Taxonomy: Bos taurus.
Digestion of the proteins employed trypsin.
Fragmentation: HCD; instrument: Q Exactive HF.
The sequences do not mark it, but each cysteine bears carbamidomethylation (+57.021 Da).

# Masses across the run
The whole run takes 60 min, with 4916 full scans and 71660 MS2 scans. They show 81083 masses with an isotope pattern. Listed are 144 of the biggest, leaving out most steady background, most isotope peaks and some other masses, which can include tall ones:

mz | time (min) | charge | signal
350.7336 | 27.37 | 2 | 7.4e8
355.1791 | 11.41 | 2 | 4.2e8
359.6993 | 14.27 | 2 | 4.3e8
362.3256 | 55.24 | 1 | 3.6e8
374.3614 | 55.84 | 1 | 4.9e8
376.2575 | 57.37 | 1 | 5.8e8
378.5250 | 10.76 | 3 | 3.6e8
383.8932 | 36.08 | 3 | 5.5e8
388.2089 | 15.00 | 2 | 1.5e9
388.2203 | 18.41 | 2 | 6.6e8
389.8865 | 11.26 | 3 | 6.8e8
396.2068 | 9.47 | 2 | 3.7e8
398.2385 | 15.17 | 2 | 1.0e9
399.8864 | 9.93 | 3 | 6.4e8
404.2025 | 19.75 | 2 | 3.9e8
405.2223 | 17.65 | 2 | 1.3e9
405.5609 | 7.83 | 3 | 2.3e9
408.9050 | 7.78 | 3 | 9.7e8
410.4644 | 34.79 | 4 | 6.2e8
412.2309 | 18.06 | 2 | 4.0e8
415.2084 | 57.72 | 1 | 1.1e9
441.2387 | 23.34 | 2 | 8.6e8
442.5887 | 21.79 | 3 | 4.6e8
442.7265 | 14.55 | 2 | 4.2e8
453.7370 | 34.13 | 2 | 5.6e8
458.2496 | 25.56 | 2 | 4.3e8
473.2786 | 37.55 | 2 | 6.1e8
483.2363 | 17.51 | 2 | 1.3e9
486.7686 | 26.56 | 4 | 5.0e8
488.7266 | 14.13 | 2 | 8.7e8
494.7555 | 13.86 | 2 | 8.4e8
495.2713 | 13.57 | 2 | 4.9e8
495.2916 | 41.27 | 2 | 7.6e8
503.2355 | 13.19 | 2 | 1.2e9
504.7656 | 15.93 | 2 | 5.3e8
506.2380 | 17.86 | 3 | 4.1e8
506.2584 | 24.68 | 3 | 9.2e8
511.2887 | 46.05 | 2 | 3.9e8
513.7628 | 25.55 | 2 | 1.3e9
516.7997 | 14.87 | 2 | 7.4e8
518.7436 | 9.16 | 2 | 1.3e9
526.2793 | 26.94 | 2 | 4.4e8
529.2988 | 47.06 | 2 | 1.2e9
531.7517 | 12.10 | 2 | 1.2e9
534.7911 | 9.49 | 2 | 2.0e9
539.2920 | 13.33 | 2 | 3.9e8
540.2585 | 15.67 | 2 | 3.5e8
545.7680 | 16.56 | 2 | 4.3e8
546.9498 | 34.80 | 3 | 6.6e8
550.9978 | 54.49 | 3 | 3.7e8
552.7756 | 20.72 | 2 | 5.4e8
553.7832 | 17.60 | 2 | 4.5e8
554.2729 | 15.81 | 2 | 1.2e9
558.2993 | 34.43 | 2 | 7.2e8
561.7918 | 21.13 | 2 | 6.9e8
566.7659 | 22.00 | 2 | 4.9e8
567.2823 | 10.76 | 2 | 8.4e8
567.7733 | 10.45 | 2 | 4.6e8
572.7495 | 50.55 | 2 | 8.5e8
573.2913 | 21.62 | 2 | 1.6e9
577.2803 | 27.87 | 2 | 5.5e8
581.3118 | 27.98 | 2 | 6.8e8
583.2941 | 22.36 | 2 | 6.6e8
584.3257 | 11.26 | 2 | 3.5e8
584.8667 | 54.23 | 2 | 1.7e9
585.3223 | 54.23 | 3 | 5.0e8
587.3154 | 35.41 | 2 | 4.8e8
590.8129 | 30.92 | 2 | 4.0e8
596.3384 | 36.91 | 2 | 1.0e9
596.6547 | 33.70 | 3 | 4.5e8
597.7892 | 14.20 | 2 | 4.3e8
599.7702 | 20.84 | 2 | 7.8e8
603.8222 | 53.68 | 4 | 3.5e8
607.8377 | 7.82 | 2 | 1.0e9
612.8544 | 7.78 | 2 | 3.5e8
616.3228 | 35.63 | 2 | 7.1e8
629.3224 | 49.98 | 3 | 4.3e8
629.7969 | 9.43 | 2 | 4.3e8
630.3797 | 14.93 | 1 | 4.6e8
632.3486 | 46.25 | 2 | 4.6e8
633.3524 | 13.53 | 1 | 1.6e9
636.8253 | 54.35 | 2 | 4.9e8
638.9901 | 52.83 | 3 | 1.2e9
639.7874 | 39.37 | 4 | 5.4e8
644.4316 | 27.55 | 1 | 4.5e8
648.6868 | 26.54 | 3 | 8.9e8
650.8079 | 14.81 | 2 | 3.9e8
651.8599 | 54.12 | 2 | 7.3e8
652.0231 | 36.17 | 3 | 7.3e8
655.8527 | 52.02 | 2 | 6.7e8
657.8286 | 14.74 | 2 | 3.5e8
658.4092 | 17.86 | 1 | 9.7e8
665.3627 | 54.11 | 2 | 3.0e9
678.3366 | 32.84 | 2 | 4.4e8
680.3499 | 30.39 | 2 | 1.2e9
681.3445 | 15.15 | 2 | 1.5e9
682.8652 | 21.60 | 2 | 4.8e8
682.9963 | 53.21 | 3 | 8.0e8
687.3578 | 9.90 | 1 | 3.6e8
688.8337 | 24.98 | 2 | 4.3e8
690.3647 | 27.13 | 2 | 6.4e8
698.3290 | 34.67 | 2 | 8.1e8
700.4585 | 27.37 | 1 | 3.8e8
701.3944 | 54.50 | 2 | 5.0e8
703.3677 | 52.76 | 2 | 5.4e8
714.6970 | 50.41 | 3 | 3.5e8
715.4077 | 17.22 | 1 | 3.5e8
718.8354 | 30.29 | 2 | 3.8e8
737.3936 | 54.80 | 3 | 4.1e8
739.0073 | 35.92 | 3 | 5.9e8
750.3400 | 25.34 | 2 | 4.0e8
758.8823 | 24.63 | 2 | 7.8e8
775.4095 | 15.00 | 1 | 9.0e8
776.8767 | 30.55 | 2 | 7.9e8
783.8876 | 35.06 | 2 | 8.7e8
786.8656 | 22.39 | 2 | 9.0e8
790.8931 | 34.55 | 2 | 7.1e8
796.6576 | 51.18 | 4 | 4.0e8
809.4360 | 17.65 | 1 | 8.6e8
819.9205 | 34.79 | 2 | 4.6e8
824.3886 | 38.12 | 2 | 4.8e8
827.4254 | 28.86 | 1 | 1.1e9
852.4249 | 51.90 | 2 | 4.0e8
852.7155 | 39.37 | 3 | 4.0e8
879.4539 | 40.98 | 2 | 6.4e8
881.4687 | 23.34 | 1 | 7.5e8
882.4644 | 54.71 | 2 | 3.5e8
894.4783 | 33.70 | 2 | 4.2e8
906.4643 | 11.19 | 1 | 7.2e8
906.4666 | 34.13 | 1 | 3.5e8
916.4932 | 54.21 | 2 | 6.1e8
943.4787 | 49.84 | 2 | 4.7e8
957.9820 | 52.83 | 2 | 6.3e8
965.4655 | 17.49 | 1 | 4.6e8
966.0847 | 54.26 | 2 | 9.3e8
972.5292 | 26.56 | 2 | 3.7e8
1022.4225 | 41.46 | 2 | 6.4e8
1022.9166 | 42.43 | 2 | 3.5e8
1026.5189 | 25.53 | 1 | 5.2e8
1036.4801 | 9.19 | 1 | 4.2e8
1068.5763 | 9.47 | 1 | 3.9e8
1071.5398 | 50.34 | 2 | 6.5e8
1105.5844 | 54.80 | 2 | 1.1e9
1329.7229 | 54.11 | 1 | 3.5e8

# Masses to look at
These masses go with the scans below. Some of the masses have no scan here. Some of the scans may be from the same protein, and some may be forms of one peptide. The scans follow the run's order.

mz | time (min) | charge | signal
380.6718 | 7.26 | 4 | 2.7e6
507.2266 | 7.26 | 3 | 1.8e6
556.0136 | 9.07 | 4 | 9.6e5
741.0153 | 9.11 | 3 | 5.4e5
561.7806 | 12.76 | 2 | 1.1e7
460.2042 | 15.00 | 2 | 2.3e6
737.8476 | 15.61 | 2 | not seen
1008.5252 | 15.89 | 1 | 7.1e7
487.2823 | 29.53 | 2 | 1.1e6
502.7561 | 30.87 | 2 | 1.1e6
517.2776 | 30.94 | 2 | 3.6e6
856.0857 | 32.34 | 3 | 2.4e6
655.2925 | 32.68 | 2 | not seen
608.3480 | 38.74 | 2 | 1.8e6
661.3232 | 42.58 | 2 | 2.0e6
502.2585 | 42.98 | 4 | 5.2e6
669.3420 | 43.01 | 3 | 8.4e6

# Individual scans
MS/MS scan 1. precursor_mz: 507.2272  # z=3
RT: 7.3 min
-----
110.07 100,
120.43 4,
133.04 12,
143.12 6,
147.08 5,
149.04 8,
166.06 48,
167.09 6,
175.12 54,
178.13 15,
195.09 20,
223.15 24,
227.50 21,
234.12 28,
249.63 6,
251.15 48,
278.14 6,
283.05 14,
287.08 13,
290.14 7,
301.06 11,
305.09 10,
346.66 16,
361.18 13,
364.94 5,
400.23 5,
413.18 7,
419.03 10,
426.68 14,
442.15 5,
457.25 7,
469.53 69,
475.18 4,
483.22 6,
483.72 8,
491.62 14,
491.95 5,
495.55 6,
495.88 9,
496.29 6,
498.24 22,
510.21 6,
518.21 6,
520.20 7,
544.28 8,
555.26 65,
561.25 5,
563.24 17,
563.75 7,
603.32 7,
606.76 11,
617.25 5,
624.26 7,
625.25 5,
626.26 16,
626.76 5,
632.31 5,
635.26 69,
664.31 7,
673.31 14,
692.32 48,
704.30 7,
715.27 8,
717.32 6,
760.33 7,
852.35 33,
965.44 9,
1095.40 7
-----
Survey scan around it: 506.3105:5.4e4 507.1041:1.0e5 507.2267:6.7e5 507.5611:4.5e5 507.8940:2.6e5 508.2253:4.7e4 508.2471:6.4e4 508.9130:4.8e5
Best hit: LHGSCLCHGHADR
Est. probability: 99%
From: Laminin subunit beta 3 (LAMB3, F1MMK1)
Marked peaks: 110.07 -> immonium H, 469.53 -> y12+++, 635.26 -> y11++, 555.26 -> y5+, 175.12 -> y1+, 251.15 -> b2+, 692.32 -> y6+, 852.35 -> y7+, 223.15 -> a2+, 498.24 -> y4+, 195.09 -> internal HG, 563.24 -> y9++, 626.26 -> y11-H2O++, 346.66 -> y6++, 426.68 -> y7++, 287.08 -> internal GSC-H2O, 361.18 -> y3+, 133.04 -> immonium C(cam), 606.76 -> y10++, 305.09 -> internal GSC, 965.44 -> y8+, 483.72 -> b8++ isotope, 290.14 -> y2+, 167.09 -> internal HG-CO, 483.22 -> b8++, 249.63 -> y4++, 278.14 -> y5++, 442.15 -> internal HGSC, 626.76 -> y11-NH3++

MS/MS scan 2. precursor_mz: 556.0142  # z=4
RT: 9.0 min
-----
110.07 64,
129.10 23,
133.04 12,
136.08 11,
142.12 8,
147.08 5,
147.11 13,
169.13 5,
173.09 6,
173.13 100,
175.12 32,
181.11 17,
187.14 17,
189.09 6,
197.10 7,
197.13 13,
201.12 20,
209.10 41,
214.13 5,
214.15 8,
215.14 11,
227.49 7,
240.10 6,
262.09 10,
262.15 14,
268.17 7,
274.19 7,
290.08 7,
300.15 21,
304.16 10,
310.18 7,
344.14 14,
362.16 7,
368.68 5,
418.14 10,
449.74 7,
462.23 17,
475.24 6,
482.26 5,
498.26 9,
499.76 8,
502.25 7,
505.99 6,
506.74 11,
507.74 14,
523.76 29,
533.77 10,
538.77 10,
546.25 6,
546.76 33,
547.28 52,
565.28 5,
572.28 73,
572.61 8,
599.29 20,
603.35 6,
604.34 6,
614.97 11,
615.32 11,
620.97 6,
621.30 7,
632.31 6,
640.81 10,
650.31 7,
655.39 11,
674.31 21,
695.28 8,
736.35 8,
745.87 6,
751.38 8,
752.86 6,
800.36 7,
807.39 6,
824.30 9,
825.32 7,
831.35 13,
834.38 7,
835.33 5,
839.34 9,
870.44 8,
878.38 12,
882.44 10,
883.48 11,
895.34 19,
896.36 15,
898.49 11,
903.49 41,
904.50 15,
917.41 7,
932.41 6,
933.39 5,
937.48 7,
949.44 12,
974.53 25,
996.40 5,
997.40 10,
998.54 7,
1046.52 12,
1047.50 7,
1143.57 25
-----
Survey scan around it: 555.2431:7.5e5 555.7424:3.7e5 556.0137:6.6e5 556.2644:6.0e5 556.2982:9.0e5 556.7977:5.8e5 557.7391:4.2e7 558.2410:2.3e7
Best hit: SLCEQVSHHPPAAAHHAESR
Est. probability: 99%
From: Oxysterol-binding protein (OSBP, E1BPW1)
Marked peaks: 173.13 -> a2+, 572.28 -> y11++, 110.07 -> immonium H, 175.12 -> y1+, 523.76 -> y10++, 1143.57 -> y11+, 300.15 -> y5++, 674.31 -> y18+++, 201.12 -> b2+, 599.29 -> y5+, 462.23 -> y4+, 262.15 -> y2+, 133.04 -> immonium C(cam), 1046.52 -> y10+, 640.81 -> y12++, 418.14 -> internal CEQ, 736.35 -> y6+, 502.25 -> y14+++, 362.16 -> internal SHH, 752.86 -> y14++, 505.99 -> y18++++, 620.97 -> y17+++, 632.31 -> y12-NH3++, 807.39 -> y7+, 475.24 -> y9++, 368.68 -> y6++

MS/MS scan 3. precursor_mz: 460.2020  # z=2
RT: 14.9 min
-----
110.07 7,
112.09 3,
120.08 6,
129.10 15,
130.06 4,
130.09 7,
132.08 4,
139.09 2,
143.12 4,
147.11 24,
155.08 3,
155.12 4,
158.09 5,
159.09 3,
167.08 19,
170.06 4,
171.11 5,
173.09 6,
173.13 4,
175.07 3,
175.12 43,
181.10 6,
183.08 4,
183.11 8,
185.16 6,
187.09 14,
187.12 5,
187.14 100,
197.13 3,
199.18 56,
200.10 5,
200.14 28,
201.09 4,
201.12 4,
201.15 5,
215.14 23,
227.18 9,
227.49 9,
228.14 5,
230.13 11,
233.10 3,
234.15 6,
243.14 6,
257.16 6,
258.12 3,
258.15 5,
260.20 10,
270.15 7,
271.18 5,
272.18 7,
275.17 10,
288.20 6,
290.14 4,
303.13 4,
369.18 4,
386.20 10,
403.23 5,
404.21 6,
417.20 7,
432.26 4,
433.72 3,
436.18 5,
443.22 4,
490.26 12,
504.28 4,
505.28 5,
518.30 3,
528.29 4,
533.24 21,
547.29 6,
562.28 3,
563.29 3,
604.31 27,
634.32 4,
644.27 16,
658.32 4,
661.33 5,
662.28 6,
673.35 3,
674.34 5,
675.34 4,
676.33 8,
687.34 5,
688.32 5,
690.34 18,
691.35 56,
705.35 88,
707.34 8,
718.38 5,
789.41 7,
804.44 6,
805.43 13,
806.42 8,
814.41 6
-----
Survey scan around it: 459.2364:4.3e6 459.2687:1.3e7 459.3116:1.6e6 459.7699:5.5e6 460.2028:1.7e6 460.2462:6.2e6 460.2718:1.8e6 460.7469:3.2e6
Best hit: AWEPCEK
Est. probability: 85%
Close rivals: something unlisted [15%]
From: Deoxyribonuclease-2-alpha (DNASE2, P56541)
Marked peaks: 147.11 -> y1+, 533.24 -> y4+, 644.27 -> y5-H2O+, 129.10 -> y1-H2O+, 230.13 -> a2+, 130.09 -> y1-NH3+, 662.28 -> y5+, 258.15 -> y2-H2O+, 436.18 -> y3+, 258.12 -> b2+, 159.09 -> immonium W

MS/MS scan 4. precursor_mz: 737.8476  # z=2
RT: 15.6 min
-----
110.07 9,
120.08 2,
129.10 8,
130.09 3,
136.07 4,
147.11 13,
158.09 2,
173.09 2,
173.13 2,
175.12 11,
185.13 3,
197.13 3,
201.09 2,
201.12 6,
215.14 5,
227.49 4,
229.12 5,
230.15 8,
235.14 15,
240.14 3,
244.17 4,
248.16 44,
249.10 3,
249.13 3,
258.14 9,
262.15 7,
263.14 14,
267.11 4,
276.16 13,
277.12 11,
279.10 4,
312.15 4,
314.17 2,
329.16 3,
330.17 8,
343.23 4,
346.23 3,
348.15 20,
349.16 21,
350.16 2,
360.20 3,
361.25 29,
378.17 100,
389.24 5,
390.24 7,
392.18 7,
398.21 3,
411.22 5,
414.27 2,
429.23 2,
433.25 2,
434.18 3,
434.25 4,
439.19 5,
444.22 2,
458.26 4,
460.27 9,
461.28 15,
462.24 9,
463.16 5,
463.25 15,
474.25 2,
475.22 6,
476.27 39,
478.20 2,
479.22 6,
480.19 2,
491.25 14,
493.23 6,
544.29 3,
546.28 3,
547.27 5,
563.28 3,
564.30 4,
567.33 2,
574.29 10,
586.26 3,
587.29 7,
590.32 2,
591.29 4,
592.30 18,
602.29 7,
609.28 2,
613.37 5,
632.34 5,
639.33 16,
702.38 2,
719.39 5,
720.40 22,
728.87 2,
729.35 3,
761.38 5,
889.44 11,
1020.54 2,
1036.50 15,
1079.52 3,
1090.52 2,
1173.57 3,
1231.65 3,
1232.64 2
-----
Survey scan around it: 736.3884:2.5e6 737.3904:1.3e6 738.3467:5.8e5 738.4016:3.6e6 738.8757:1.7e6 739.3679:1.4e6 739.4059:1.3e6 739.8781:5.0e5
Best hit: TAEHFQEAVAESR
Est. probability: 90%
From: 45 kDa calcium-binding protein (SDF4, Q3ZBZ1)
Marked peaks: 1036.50 -> y9+, 175.12 -> y1+, 889.44 -> y8+, 110.07 -> immonium H, 587.29 -> y10++, 262.15 -> y2+, 439.19 -> b4+, 632.34 -> y6+, 761.38 -> y7+, 1173.57 -> y10+, 586.26 -> b5+, 120.08 -> immonium F, 173.09 -> b2+, 444.22 -> y4-H2O+, 158.09 -> y1-NH3+

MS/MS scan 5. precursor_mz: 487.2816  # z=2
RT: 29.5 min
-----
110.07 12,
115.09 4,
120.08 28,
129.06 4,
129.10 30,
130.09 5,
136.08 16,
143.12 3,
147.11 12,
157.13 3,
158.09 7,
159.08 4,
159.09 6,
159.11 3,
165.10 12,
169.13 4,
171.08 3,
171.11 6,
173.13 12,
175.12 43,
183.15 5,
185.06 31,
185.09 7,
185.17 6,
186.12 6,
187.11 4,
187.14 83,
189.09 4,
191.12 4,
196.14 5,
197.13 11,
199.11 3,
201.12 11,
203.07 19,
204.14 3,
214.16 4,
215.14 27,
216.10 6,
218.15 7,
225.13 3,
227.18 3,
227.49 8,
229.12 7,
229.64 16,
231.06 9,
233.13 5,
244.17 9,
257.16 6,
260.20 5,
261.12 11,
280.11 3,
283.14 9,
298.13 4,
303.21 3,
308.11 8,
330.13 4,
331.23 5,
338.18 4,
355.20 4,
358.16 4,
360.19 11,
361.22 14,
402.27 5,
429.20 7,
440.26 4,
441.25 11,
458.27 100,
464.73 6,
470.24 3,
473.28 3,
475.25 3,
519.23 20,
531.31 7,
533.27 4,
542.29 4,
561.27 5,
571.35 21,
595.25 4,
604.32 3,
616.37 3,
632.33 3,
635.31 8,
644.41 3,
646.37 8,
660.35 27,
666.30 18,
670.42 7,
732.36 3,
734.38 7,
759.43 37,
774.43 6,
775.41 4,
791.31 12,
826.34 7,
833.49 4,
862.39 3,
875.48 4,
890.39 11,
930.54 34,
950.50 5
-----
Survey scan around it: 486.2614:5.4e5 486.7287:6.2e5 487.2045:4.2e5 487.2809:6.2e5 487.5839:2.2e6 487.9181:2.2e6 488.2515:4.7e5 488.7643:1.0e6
Best hit: TLVEEALAK
Est. probability: 99%
From: MYG1 exonuclease (MYG1, Q58DG1)
Marked peaks: 187.14 -> a2+, 759.43 -> y7+, 129.10 -> y1-H2O+, 660.35 -> y6+, 215.14 -> b2+, 147.11 -> y1+, 197.13 -> b2-H2O+, 201.12 -> y2-NH3+, 429.20 -> internal VEEA, 218.15 -> y2+, 531.31 -> y5+, 331.23 -> y3+, 130.09 -> y1-NH3+, 402.27 -> y4+, 358.16 -> internal VEE, 330.13 -> internal EEA

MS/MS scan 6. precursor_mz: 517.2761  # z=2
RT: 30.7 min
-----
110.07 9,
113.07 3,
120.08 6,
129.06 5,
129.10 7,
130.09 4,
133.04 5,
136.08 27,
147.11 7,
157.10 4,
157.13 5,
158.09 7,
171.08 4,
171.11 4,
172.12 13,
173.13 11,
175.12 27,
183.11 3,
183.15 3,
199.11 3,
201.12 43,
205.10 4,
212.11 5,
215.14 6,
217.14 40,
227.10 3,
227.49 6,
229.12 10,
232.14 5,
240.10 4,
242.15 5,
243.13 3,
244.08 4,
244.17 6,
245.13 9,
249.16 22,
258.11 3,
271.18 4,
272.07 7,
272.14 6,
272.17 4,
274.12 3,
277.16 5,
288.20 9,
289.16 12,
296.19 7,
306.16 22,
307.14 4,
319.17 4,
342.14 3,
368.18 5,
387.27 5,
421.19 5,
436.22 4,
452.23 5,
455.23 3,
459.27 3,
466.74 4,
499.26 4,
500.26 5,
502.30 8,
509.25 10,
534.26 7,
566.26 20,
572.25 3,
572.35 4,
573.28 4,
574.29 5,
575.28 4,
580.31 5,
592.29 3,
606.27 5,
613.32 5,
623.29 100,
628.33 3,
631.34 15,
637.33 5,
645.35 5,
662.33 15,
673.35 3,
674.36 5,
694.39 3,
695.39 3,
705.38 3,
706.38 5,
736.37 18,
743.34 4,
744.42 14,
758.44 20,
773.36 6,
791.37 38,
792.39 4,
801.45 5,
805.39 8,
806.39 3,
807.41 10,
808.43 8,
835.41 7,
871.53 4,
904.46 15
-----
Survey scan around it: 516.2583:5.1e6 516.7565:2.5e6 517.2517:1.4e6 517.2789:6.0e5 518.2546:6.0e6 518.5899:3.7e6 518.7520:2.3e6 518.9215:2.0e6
Best hit: not identified

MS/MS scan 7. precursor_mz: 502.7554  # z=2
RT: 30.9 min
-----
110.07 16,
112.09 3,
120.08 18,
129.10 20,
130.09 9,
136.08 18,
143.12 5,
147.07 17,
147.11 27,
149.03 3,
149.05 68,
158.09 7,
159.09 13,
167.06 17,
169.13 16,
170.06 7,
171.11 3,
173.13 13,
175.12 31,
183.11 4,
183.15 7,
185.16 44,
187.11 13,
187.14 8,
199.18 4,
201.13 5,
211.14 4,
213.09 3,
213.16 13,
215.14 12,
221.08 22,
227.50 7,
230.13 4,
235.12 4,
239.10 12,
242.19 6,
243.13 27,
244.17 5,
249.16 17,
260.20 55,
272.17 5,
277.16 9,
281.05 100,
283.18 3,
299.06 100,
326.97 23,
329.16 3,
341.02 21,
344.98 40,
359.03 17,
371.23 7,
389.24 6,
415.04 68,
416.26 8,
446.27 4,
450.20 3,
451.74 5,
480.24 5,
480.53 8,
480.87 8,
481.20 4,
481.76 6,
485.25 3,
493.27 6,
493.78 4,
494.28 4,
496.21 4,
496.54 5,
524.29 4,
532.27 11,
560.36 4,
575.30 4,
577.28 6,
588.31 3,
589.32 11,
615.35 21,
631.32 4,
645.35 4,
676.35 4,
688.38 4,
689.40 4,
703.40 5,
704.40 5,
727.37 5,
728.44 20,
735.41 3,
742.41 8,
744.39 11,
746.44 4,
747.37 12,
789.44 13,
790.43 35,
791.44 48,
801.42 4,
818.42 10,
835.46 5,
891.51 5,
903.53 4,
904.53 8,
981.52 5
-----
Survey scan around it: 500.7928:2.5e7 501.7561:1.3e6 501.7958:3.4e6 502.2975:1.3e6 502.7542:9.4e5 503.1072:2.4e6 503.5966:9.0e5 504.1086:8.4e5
Best hit: WAAVLECR
Est. probability: 80%
Close rivals: something unlisted [20%]
From: Uncharacterized protein (LOC516108, F1MEN1), if the peptide is right
Marked peaks: 175.12 -> y1+, 159.09 -> immonium W, 747.37 -> y6+, 818.42 -> y7+, 158.09 -> y1-NH3+, 577.28 -> y4+, 676.35 -> y5+, 230.13 -> a2+, 112.09 -> immonium R-NH3, 329.16 -> b3+

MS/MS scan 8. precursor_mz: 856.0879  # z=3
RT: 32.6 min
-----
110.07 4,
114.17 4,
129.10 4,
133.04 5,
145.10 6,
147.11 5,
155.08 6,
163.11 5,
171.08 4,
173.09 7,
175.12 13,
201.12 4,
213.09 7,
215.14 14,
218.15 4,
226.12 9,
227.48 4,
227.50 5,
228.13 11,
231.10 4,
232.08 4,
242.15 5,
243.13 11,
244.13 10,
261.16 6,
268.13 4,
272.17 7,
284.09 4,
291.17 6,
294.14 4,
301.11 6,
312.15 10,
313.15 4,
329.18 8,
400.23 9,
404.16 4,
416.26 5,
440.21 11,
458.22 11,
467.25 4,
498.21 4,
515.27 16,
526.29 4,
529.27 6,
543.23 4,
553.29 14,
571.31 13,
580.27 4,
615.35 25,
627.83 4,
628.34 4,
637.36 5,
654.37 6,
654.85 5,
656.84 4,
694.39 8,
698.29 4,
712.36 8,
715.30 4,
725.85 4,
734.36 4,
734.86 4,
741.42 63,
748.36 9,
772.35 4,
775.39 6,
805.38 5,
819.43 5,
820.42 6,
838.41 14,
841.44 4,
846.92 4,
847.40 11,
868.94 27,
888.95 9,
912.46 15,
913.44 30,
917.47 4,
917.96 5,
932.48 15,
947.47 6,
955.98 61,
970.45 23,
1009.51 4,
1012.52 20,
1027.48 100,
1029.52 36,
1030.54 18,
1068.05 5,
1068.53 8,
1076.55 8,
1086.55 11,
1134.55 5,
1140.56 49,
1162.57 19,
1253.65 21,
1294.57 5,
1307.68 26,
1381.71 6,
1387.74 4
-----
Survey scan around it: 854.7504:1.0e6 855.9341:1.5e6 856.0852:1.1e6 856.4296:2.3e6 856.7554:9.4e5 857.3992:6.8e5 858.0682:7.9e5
Best hit: LEGDQISSPHDVLAEYQQRPQR
Est. probability: 90%
From: Uridine phosphorylase (UPP1, A5PJH9)
Marked peaks: 955.98 -> y16++, 868.94 -> y14++, 1012.52 -> y17++, 1162.57 -> y20++, 912.46 -> y15++, 215.14 -> a2+, 175.12 -> y1+, 1086.55 -> y8-H2O+, 243.13 -> b2+, 400.23 -> y3+, 1076.55 -> y18++, 329.18 -> internal QIS, 301.11 -> internal GDQ, 947.47 -> y16-NH3++, 820.42 -> y13++, 775.39 -> y20+++, 1387.74 -> y11+, 110.07 -> immonium H
Further peaks fit a co-eluting peptide: ETVQLLGGPGTEEGAPR (2+, m/z 855.94): 231.10 -> b2+, 272.17 -> y2+, 458.22 -> b4+, 529.27 -> y5+, 571.31 -> b5+, 913.44 -> y9+, 970.45 -> y10+, 1027.48 -> y11+, 1140.56 -> y12+, 1253.65 -> y13+, 1381.71 -> y14+

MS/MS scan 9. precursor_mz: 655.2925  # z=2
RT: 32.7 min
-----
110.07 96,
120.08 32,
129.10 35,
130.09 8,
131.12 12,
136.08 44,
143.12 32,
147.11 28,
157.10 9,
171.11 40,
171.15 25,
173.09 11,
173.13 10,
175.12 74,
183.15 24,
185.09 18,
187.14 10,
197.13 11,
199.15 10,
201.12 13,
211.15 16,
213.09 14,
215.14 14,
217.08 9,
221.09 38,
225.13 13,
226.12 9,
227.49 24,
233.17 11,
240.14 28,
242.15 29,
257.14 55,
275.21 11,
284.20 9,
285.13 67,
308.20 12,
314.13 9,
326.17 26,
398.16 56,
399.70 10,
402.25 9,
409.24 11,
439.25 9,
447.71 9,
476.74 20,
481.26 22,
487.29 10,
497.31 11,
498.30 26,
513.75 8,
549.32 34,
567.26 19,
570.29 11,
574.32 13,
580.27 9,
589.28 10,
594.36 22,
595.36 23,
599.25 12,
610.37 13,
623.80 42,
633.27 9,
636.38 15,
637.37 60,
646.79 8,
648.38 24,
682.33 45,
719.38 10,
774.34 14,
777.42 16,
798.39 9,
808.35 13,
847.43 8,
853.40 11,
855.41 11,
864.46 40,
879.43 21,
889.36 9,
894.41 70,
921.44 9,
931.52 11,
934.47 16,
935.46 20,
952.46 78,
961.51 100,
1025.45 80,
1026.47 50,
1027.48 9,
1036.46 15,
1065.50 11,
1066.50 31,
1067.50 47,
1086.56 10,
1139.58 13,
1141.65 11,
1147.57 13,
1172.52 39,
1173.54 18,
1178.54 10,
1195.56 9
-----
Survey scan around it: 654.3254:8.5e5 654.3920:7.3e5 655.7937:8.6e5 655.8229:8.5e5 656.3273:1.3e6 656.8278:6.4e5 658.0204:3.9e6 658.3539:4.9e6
Best hit: HFMPDTGMAFR
Est. probability: 99%
From: 5'-nucleotidase domain-containing protein 1 (NT5DC1, Q2TBU5)
Marked peaks: 110.07 -> immonium H, 1025.45 -> y9+, 175.12 -> y1+, 894.41 -> y8+, 285.13 -> b2+, 398.16 -> b3-H2O+, 257.14 -> a2+, 682.33 -> y6+, 1172.52 -> y10+, 120.08 -> immonium F, 447.71 -> y8++, 314.13 -> internal PDT
Further peaks fit a co-eluting peptide: YGEPSEVFINR (2+, m/z 655.82): 221.09 -> b2+, 549.32 -> y4+, 648.38 -> y5+, 777.42 -> y6+, 864.46 -> y7+, 961.51 -> y8+, 1147.57 -> y10+

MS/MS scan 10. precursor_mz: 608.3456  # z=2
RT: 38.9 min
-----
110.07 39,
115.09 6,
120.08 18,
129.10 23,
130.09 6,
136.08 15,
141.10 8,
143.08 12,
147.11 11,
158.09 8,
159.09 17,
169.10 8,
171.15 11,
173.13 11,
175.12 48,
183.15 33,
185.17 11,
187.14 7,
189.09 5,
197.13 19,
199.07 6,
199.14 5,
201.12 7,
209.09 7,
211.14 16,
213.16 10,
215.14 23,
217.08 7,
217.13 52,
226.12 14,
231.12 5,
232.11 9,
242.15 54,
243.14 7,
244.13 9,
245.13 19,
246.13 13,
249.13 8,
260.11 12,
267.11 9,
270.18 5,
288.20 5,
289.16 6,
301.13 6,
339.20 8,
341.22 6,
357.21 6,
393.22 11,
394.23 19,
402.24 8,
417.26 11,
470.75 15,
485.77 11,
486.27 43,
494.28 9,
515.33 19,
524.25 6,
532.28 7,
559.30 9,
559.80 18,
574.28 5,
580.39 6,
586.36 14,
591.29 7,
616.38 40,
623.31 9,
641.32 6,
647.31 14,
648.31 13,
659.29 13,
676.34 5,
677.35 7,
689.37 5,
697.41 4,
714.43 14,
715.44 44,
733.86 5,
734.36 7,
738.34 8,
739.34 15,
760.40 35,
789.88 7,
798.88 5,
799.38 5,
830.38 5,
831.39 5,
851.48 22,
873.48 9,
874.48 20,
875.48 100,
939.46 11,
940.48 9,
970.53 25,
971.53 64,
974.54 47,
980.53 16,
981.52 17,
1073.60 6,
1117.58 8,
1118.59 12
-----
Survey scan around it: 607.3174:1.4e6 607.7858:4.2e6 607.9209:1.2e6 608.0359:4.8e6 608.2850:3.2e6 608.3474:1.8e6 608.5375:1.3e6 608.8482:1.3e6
Best hit: AAVVCVTLLNR
Est. probability: 99%
From: Uridine phosphorylase (UPP1, A5PJH9)
Marked peaks: 875.48 -> y7+, 242.15 -> b3+, 175.12 -> y1+, 974.54 -> y8+, 715.44 -> y6+, 616.38 -> y5+, 515.33 -> y4+, 143.08 -> b2+, 158.09 -> y1-NH3+, 402.24 -> y3+, 289.16 -> y2+, 1073.60 -> y9+, 115.09 -> a2+, 341.22 -> b4+, 270.18 -> internal AVV

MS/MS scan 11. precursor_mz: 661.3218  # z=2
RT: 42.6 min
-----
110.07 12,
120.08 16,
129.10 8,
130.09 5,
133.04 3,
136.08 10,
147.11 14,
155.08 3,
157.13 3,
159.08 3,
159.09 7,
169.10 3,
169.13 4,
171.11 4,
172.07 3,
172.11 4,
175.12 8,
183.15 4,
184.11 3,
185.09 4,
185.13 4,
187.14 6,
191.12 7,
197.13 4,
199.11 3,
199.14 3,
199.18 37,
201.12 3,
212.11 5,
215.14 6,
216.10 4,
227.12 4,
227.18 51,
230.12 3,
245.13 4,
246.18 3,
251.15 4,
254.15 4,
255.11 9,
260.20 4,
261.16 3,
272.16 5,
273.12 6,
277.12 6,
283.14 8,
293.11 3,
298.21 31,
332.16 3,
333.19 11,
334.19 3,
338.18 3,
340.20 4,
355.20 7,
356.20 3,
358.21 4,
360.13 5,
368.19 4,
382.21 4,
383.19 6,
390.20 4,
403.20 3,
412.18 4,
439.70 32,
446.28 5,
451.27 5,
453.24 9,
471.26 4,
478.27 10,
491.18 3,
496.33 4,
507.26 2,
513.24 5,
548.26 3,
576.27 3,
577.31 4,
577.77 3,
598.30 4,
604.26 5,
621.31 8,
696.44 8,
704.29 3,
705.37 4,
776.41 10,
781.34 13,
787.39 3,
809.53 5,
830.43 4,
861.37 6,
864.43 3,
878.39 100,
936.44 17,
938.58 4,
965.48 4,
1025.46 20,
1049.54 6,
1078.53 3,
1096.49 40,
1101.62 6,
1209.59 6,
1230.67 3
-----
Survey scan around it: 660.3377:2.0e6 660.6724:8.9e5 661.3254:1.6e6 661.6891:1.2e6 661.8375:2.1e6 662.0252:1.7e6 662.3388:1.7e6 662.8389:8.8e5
Best hit: GGGTLCAQMLWK
Est. probability: 90%
From: Deoxyribonuclease-2-alpha (DNASE2, P56541)
Marked peaks: 936.44 -> y7+, 147.11 -> y1+, 333.19 -> y2+, 776.41 -> y6+, 255.11 -> b4-H2O+, 129.10 -> y1-H2O+, 159.09 -> immonium W, 273.12 -> b4+, 1049.54 -> y8+, 446.28 -> y3+, 130.09 -> y1-NH3+, 577.31 -> y4+, 368.19 -> b5-H2O+, 705.37 -> y5+, 133.04 -> immonium C(cam), 172.07 -> b3+
Further peaks fit a co-eluting peptide: QTGLAPGQEYEISLHIVK (3+, m/z 661.69): 246.18 -> y2+, 471.26 -> b5+, 496.33 -> y4+, 696.44 -> y6+, 809.53 -> y7+, 1101.62 -> y9+, 1230.67 -> y10+

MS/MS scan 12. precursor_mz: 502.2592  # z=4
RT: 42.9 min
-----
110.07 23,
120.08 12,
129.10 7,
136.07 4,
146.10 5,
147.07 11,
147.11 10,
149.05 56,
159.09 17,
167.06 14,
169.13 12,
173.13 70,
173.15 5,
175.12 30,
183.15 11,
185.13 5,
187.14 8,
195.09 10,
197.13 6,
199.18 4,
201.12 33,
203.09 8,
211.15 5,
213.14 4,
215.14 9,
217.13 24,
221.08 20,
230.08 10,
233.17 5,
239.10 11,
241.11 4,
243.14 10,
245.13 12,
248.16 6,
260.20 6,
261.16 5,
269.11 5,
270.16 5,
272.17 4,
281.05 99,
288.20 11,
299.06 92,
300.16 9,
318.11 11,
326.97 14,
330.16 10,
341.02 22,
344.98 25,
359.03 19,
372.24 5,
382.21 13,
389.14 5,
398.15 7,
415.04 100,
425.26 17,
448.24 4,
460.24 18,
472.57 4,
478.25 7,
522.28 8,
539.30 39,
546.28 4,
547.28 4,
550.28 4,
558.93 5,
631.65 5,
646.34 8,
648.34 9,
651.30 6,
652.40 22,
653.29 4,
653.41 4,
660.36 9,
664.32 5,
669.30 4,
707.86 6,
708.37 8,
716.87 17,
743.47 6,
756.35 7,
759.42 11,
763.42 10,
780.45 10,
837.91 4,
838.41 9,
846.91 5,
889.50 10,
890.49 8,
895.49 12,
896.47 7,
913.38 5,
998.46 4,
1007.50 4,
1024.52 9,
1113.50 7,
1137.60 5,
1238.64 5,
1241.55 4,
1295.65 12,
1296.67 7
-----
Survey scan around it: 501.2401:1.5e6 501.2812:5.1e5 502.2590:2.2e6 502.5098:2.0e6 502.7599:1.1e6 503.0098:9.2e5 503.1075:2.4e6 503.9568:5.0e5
Best hit: ISIEMHGTLEDQLNHLR
Est. probability: 99%
From: Alpha-actinin-1 (ACTN1, Q3B7N2)
Marked peaks: 173.13 -> a2+, 539.30 -> y4+, 201.12 -> b2+, 175.12 -> y1+, 110.07 -> immonium H, 652.40 -> y5+, 425.26 -> y3+, 716.87 -> y12++, 382.21 -> y6-NH3++, 1295.65 -> y11+, 895.49 -> y7+, 288.20 -> y2+, 330.16 -> internal SIE, 763.42 -> y6-NH3+, 780.45 -> y6+, 648.34 -> y11++, 1024.52 -> y8+, 838.41 -> y14-NH3++, 708.37 -> y12-NH3++, 522.28 -> y4-NH3+, 478.25 -> y12+++, 398.15 -> internal EMH, 707.86 -> y12-H2O++, 1137.60 -> y9+, 631.65 -> y16+++, 270.16 -> y4++, 846.91 -> y14++, 1238.64 -> y10+, 547.28 -> b10-H2O++, 213.14 -> y3++, 669.30 -> b12-NH3++, 837.91 -> y14-H2O++, 1007.50 -> y8-NH3+, 448.24 -> y7++

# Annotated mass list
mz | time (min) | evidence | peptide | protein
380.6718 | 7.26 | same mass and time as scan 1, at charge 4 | LHGSCLCHGHADR | LAMB3
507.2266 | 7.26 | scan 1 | LHGSCLCHGHADR | LAMB3
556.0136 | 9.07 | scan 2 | SLCEQVSHHPPAAAHHAESR | OSBP
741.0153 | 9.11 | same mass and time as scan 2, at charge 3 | SLCEQVSHHPPAAAHHAESR | OSBP
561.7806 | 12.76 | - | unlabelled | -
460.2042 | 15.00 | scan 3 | AWEPCEK | DNASE2
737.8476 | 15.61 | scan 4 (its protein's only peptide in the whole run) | TAEHFQEAVAESR | SDF4 (rests on one peptide)
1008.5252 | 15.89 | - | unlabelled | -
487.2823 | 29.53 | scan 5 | TLVEEALAK | MYG1
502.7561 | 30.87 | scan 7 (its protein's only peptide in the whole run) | WAAVLECR (uncertain) | Uncharacterized protein (F1MEN1), if the peptide is right (rests on one peptide)
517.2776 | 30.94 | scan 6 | unlabelled | -
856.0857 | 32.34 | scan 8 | LEGDQISSPHDVLAEYQQRPQR | UPP1
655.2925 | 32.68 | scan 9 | HFMPDTGMAFR | NT5DC1
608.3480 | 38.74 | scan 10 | AAVVCVTLLNR | UPP1
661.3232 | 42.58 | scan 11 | GGGTLCAQMLWK | DNASE2
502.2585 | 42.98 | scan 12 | ISIEMHGTLEDQLNHLR | ACTN1
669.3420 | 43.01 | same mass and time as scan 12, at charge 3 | ISIEMHGTLEDQLNHLR | ACTN1

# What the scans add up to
- Scans 3 and 11: 2 peptides of Deoxyribonuclease-2-alpha (DNASE2, P56541). These scans cover residues 325-336 and 344-350 of its 365 residues.
- Scans 8 and 10: 2 peptides of Uridine phosphorylase (UPP1, A5PJH9). These scans cover residues 264-296 of its 309 residues.